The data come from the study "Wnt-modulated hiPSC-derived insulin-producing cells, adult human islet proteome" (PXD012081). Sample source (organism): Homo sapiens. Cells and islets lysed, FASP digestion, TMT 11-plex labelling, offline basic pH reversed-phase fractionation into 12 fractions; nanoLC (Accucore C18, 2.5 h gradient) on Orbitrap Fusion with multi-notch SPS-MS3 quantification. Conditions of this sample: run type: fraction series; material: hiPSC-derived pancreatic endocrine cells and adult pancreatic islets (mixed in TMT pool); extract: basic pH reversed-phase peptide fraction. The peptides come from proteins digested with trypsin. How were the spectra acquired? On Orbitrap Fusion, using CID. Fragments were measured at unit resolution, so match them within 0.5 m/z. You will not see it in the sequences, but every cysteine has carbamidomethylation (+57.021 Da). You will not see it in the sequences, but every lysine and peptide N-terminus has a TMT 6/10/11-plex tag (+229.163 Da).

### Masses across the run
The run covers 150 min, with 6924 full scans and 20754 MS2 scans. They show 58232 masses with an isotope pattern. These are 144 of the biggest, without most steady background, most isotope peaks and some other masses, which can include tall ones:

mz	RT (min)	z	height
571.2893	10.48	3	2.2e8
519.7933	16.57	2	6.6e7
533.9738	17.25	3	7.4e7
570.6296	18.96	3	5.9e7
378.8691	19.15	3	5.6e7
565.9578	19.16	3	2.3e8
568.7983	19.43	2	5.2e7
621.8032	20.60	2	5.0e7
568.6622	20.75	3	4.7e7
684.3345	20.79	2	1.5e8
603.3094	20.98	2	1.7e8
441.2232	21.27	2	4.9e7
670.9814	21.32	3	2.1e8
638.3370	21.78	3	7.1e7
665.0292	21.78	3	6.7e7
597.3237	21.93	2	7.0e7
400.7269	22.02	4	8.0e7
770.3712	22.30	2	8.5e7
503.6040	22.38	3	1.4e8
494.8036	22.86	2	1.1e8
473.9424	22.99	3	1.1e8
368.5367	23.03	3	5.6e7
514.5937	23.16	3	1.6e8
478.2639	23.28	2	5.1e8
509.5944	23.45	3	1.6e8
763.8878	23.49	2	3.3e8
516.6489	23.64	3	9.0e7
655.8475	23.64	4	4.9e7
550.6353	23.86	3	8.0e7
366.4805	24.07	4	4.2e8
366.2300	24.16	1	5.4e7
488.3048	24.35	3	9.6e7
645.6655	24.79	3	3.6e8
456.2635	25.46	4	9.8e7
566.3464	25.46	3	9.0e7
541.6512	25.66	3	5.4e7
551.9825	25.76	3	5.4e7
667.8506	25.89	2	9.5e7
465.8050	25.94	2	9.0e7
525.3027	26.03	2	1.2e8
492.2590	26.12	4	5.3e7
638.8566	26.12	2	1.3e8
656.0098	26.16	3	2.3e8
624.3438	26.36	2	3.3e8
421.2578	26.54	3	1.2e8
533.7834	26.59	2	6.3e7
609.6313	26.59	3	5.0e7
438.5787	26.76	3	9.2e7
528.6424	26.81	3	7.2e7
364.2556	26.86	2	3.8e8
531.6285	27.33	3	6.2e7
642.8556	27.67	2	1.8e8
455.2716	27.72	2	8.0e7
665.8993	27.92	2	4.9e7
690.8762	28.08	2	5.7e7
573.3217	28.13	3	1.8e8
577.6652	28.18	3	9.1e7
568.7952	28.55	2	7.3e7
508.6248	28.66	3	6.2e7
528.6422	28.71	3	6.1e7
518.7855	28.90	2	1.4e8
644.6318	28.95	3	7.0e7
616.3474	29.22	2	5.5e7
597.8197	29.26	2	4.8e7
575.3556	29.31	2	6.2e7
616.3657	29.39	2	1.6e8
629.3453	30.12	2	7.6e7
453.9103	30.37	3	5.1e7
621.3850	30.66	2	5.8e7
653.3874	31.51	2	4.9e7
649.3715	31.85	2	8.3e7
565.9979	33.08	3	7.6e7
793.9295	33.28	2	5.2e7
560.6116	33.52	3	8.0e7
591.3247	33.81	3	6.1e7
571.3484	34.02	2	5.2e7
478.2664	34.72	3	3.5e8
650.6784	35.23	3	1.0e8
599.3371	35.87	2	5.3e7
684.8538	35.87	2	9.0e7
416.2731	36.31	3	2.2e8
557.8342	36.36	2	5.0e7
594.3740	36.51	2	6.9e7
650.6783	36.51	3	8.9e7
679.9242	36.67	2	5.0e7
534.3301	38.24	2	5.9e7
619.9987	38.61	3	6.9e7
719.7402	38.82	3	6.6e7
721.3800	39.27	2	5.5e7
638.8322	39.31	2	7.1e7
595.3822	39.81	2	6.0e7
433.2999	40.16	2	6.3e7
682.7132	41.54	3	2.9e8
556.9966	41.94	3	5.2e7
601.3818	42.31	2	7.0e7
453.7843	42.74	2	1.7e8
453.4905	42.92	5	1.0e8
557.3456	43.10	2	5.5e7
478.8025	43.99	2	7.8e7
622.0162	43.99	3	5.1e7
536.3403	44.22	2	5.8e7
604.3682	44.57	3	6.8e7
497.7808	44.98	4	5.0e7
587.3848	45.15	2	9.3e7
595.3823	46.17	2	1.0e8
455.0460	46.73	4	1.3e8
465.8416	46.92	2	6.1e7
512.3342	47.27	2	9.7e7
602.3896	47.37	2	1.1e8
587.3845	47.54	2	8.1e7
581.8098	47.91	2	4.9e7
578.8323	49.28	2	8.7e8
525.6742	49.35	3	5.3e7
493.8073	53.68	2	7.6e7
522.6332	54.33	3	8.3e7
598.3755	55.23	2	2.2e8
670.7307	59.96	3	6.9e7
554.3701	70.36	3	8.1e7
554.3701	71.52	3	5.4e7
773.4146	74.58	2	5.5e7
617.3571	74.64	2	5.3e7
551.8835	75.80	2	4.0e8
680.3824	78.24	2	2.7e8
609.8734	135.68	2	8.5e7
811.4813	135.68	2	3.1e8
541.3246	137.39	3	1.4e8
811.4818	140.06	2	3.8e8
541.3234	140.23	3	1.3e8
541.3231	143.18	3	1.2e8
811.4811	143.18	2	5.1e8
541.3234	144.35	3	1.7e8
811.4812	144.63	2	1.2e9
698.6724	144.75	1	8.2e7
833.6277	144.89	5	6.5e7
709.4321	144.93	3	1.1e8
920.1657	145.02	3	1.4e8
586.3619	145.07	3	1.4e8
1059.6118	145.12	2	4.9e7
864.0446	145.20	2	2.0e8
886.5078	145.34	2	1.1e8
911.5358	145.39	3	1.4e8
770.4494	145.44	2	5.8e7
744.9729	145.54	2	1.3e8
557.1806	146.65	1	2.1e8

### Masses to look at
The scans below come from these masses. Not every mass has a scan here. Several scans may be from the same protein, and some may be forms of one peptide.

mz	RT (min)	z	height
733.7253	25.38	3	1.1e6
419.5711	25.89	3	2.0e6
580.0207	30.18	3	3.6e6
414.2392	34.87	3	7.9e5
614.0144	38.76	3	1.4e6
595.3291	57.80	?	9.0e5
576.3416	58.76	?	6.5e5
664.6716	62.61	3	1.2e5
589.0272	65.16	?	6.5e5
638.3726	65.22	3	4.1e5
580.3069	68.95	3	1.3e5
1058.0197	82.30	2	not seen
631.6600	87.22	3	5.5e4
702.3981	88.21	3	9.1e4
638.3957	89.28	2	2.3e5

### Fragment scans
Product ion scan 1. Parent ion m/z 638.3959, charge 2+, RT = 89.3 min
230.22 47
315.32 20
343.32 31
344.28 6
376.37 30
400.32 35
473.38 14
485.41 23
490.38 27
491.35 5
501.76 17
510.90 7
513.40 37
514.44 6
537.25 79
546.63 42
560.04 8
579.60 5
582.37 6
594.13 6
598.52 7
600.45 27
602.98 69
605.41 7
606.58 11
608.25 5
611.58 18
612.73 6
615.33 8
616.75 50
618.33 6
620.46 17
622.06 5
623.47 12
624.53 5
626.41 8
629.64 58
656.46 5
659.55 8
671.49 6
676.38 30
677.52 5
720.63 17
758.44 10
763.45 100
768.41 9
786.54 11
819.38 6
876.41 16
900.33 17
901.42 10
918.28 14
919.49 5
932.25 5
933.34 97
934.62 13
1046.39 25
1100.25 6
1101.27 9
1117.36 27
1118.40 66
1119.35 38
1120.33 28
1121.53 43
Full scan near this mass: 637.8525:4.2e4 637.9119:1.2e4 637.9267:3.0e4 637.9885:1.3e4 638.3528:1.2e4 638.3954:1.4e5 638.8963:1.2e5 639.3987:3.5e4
Match: IGISWNK [0.99]
Protein: Ubiquitin carboxyl-terminal hydrolase 40 (USP40, Q9NVE5)
What each peak is: {"315.32": "a1+", "343.32": "b1+", "376.37": "y1+", "400.32": "b2+", "473.38": "y2-NH3+", "485.41": "a3+", "490.38": "y2+", "491.35": "y2+ isotope", "513.40": "b3+", "514.44": "b3+ isotope", "582.37": "b4-H2O+", "600.45": "b4+", "629.64": "p-H2O++", "659.55": "y3-NH3+", "676.38": "y3+", "677.52": "y3+ isotope", "763.45": "y4+", "768.41": "b5-H2O+", "786.54": "b5+", "876.41": "y5+"}

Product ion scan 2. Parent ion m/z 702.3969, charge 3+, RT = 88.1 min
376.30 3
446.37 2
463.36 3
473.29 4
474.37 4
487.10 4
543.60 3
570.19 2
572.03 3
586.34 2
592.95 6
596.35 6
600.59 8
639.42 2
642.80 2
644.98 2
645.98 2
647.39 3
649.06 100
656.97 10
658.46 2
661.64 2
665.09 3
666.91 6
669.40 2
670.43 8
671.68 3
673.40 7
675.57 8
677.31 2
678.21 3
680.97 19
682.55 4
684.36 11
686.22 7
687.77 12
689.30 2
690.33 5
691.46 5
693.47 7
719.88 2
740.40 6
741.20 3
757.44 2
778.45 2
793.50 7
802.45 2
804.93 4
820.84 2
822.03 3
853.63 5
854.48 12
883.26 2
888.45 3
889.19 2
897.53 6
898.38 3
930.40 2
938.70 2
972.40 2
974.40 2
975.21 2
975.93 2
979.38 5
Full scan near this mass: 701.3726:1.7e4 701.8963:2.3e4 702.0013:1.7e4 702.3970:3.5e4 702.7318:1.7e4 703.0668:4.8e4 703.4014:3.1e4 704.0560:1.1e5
Match: RDVPGFAIGGLSGGESK [0.98]
Protein: Queuine tRNA-ribosyltransferase catalytic subunit 1 (QTRT1, Q9BXR0)
What each peak is: {"376.30": "y1+", "463.36": "y2+", "572.03": "b9++", "656.97": "b11++", "757.44": "b14++", "793.50": "y6+", "822.03": "b15++"}

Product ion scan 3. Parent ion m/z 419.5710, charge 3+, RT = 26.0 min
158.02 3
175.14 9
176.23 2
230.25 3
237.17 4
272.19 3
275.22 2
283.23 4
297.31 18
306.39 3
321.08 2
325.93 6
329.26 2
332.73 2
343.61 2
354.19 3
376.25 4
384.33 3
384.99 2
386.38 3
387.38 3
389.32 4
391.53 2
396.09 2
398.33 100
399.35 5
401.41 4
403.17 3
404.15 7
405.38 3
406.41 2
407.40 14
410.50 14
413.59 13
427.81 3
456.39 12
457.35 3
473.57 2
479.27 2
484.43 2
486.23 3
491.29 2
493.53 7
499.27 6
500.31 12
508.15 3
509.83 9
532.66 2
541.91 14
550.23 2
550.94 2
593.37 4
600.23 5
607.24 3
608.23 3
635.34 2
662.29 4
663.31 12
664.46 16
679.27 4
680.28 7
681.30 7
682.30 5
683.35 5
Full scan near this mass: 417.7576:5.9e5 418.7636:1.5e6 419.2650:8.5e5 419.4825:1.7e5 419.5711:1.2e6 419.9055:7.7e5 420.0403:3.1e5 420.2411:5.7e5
Match: ILHGGM[+15.9949]IDR [0.99]
Protein: Protein PALS2 (PALS2, Q9NZW5)
What each peak is: {"175.14": "y1+", "297.31": "b3++", "403.17": "y3+", "413.59": "p-H2O+++", "456.39": "b2+", "457.35": "b2+ isotope", "541.91": "b8++", "550.23": "y4+", "593.37": "b3+", "607.24": "y5+", "664.46": "y6+"}

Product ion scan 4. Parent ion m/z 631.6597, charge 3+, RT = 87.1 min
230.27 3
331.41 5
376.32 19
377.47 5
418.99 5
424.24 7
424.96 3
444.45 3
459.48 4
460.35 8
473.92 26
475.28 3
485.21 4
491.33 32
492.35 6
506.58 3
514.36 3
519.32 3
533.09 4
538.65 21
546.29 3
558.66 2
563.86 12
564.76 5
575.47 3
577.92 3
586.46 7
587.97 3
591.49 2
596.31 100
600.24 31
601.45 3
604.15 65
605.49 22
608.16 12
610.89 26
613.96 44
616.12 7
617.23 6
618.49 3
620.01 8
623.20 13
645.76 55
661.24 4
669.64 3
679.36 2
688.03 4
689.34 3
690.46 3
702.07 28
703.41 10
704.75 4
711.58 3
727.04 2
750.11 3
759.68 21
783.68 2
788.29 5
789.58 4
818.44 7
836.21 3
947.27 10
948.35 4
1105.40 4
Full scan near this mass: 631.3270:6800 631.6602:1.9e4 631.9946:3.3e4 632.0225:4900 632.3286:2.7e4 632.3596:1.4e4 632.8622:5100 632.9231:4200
Match: M[+15.9949]HM[+15.9949]WVEDVLDK [0.99]
Protein: Prenylcysteine oxidase 1 (PCYOX1, Q9UHG3)
What each peak is: {"376.32": "y1+", "377.47": "y1+ isotope", "473.92": "b5++", "491.33": "y2+", "492.35": "y2+ isotope", "514.36": "b2+", "538.65": "b6++", "604.15": "y3+", "608.16": "y8-H2O++ or y8-NH3++", "645.76": "b8++", "661.24": "b3+", "702.07": "b9++", "703.41": "y4+", "759.68": "b10++", "818.44": "y5+", "947.27": "y6+", "948.35": "y6+ isotope"}

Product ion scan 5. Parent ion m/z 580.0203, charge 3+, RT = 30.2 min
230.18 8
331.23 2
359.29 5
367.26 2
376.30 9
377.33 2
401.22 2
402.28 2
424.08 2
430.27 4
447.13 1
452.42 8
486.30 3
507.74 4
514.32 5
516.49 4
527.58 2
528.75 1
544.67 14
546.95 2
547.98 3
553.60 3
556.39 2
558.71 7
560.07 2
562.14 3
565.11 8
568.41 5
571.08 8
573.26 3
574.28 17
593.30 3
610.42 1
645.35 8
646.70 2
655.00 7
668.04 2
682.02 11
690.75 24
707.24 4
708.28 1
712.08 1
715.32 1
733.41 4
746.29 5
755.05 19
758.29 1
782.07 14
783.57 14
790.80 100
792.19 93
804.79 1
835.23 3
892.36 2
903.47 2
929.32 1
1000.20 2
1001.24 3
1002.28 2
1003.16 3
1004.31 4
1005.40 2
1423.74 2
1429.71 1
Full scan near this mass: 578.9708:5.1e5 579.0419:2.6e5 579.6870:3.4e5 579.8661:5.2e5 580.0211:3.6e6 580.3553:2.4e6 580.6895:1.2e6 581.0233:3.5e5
Match: EAYNQGLKK [0.99]
Protein: Pre-mRNA-processing factor 6 (PRPF6, O94906)
What each peak is: {"331.23": "a1+", "367.26": "y2++", "376.30": "y1+", "377.33": "y1+ isotope", "424.08": "y3++", "430.27": "b2+", "452.42": "y4++", "516.49": "y5++", "565.11": "y6-NH3++ or a3+", "573.26": "y6++", "574.28": "p-H2O+++", "593.30": "b3+", "655.00": "y7++", "682.02": "b8++", "690.75": "y8++", "707.24": "b4+", "708.28": "b4+ isotope", "733.41": "y2+", "892.36": "b6+", "903.47": "y4+"}

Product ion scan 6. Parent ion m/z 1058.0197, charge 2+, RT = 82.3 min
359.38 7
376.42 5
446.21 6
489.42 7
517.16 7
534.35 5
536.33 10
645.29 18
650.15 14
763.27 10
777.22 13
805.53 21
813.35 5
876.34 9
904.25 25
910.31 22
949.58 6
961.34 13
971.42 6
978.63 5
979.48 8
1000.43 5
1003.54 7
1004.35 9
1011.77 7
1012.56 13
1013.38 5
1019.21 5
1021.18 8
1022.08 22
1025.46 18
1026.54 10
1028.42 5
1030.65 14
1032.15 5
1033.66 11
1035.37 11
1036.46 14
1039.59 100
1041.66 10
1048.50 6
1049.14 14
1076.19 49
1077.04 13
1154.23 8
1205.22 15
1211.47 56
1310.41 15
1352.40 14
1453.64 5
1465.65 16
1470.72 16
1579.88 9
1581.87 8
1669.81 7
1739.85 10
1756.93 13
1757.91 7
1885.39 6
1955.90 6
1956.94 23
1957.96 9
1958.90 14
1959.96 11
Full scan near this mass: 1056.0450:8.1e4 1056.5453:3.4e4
Match: ESAQCVGDEFLNCK [0.99]
Protein: Sorting nexin-8 (SNX8, Q9Y5X2)
What each peak is: {"446.21": "b2+", "517.16": "b3+", "536.33": "y2+", "645.29": "b4+", "650.15": "y3+", "763.27": "y4+", "777.22": "a5+", "805.53": "b5+", "876.34": "a6+", "904.25": "b6+", "910.31": "y5+", "961.34": "b7+", "1039.59": "y6+", "1048.50": "a8+", "1049.14": "p-H2O++", "1076.19": "b8+", "1077.04": "b8+ isotope", "1205.22": "b9+", "1211.47": "y8+", "1310.41": "y9+", "1352.40": "b10+", "1453.64": "y10-NH3+", "1465.65": "b11+", "1470.72": "y10+", "1669.81": "y12+", "1739.85": "b13+ or y13-NH3+", "1756.93": "y13+", "1757.91": "y13+ isotope"}

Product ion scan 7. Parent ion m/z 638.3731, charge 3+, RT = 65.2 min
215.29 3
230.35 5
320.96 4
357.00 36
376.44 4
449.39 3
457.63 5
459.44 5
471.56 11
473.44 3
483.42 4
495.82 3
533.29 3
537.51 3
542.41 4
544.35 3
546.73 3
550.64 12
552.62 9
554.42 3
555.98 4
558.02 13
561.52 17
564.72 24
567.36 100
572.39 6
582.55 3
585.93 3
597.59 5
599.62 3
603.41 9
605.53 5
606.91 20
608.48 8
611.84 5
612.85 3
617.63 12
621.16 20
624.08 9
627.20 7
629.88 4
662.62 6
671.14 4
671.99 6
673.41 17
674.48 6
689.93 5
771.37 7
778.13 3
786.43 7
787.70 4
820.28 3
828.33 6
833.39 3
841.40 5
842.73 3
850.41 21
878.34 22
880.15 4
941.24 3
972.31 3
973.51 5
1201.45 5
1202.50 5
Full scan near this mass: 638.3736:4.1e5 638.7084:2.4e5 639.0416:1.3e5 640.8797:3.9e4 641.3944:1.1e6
Match: RNPDTQWITKPV [0.99]
Protein: Large ribosomal subunit protein eL15 (RPL15, P61313)
What each peak is: {"215.29": "y2+", "357.00": "b4++", "471.56": "b6++", "550.64": "y7++", "564.72": "b7++", "567.36": "b10+++", "572.39": "y3+", "621.16": "b8++", "673.41": "y4+", "674.48": "y4+ isotope", "786.43": "y5+", "850.41": "b10++"}

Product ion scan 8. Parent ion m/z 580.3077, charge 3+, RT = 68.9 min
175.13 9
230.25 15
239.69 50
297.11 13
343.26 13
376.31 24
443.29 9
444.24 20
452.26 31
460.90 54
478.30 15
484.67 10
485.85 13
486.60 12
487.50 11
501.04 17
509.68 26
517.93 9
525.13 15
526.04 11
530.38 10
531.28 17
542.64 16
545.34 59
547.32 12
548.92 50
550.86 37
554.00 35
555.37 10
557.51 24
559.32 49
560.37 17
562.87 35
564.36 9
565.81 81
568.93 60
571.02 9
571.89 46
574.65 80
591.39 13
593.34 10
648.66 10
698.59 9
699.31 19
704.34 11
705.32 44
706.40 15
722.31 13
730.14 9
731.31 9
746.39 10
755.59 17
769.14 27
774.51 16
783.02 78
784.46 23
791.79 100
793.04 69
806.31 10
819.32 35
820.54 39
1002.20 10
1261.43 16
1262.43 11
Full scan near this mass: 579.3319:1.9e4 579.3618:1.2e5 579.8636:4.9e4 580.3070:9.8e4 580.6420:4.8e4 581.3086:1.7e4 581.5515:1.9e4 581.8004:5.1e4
Match: LTFNNPTEDFRR [0.99]
Protein: Protein AF-9 (MLLT3, P42568)
What each peak is: {"175.13": "y1+", "239.69": "y3++", "297.11": "y4++", "343.26": "b1+", "444.24": "b2+", "460.90": "y7++", "478.30": "y3+", "517.93": "y8++", "591.39": "b3+", "593.34": "y4+", "648.66": "y10++", "699.31": "y11++", "705.32": "b4+", "706.40": "b4+ isotope", "722.31": "y5+", "783.02": "b11++", "819.32": "b5+", "1261.43": "b9+", "1262.43": "b9+ isotope"}

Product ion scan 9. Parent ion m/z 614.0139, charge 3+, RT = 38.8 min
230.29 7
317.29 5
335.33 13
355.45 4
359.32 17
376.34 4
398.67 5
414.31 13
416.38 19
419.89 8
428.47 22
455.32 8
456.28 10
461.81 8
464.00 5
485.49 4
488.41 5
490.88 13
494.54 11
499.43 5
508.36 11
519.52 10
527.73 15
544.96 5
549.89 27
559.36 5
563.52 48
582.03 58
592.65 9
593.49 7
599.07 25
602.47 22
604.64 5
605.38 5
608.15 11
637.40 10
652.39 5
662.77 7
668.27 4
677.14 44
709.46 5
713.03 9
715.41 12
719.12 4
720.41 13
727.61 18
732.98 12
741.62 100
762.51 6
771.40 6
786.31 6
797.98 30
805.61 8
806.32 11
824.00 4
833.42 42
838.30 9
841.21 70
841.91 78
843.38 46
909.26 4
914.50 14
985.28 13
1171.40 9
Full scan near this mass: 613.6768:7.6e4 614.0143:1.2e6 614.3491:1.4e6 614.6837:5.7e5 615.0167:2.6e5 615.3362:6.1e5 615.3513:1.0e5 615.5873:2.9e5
Match: SVPRGEAAGAVQELAR [0.99]
Protein: ProSAAS (PCSK1N, Q9UHG2)
What each peak is: {"317.29": "b1+", "335.33": "b4++", "359.32": "y3+", "416.38": "b2+", "428.47": "b6++", "464.00": "b7++", "488.41": "y4+", "499.43": "b8++", "527.73": "b9++", "563.52": "b10++", "608.15": "p-H2O+++", "652.39": "b4-NH3+", "677.14": "b12++", "709.46": "b5-NH3+", "713.03": "y14++", "715.41": "y6+", "741.62": "b13++", "762.51": "y15++", "786.31": "y7+", "797.98": "b14++", "833.42": "b15++", "843.38": "y8+", "914.50": "y9+", "1171.40": "y12+"}

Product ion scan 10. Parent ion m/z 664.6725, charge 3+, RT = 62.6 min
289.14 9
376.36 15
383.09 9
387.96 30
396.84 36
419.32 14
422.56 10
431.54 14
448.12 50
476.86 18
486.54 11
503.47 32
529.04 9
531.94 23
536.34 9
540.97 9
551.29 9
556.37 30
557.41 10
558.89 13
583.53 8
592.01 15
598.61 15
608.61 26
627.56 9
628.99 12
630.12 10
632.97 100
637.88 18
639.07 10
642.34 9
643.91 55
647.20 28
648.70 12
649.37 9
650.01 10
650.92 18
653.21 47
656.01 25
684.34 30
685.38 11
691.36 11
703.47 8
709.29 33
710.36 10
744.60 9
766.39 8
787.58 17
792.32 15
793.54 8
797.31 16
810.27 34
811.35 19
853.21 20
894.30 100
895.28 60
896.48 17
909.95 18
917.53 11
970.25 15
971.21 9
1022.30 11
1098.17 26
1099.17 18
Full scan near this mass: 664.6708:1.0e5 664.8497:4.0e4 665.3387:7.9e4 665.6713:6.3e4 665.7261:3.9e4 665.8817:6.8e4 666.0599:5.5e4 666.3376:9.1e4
Match: SFSGTTCQPIQHMLR [0.99]
Protein: Protein virilizer homolog (VIRMA, Q69YN4)
What each peak is: {"289.14": "a1+", "419.32": "y3+", "448.12": "y7++", "476.86": "b7-H2O++", "551.29": "b3+", "556.37": "y4+", "557.41": "y4+ isotope", "583.53": "y9-NH3++", "592.01": "y9++", "642.34": "y10++", "684.34": "y5+", "685.38": "y5+ isotope", "691.36": "b5-H2O+", "709.29": "b5+", "710.36": "b5+ isotope", "787.58": "b12++", "792.32": "b6-H2O+", "797.31": "y6+", "810.27": "b6+", "811.35": "b6+ isotope", "853.21": "b13++", "894.30": "y7+", "895.28": "y7+ isotope", "970.25": "b7+", "971.21": "b7+ isotope", "1022.30": "y8+"}

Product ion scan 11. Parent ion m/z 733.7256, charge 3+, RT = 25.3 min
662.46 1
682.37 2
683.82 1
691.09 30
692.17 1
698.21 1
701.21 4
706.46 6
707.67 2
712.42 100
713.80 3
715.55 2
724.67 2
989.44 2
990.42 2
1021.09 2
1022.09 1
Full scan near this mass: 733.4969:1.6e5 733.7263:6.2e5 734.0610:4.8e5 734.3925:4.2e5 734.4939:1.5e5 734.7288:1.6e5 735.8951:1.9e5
Match: GQIEEQKEM[+15.9949]M[+15.9949]EK [0.60]; alternatively anything else [0.40]
Protein: Pre-mRNA-processing factor 6 (PRPF6, O94906), if the peptide is right
What each peak is: {"701.21": "b8++"}

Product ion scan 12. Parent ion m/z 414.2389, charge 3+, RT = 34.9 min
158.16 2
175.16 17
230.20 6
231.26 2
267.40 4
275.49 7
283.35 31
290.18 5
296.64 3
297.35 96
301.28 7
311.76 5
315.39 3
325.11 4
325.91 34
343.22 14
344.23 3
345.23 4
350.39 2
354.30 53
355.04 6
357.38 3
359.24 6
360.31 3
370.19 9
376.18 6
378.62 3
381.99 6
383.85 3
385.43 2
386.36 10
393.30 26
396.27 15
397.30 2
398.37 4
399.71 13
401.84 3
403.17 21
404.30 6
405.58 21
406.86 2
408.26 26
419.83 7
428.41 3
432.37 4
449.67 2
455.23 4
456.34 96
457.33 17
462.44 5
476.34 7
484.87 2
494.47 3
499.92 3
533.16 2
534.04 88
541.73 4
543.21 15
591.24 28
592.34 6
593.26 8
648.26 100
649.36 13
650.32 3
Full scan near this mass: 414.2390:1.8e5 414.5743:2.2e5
Against scan 3, this peptide measures about 16.00 Da lighter. The peaks in common include scan 3's b2+, b3+, b3++, y1+ and y3+. Shifted by that mass, divided by the ion's charge: scan 3's b8++ to 534.04, y5+ to 591.24, y6+ to 648.26.
Match: ILHGGMIDR [0.99]
Protein: Protein PALS2 (PALS2, Q9NZW5)
What each peak is: {"175.16": "y1+", "290.18": "y2+", "297.35": "b3++", "325.91": "b4++", "343.22": "b1+", "354.30": "b5++", "393.30": "y7++", "403.17": "y3+", "404.30": "y3+ isotope", "408.26": "p-H2O+++", "456.34": "b2+", "457.33": "b2+ isotope", "534.04": "b8++", "591.24": "y5+", "592.34": "y5+ isotope", "593.26": "b3+", "648.26": "y6+", "649.36": "y6+ isotope"}

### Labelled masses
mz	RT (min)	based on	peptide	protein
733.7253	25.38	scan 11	GQIEEQKEM[+15.9949]M[+15.9949]EK (uncertain)	PRPF6, if the peptide is right
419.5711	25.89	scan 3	ILHGGM[+15.9949]IDR	PALS2
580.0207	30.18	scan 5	EAYNQGLKK	PRPF6
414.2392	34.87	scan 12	ILHGGMIDR	PALS2
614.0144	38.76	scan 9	SVPRGEAAGAVQELAR	PCSK1N
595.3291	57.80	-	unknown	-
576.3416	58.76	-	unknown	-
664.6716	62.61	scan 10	SFSGTTCQPIQHMLR	VIRMA
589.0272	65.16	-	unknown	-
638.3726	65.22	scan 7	RNPDTQWITKPV	RPL15
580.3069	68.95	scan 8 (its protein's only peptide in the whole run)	LTFNNPTEDFRR	MLLT3 (rests on one peptide)
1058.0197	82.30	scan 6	ESAQCVGDEFLNCK	SNX8
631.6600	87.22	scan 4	M[+15.9949]HM[+15.9949]WVEDVLDK	PCYOX1
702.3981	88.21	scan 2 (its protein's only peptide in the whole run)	RDVPGFAIGGLSGGESK	QTRT1 (rests on one peptide)
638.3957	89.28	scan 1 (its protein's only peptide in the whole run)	IGISWNK	USP40 (rests on one peptide)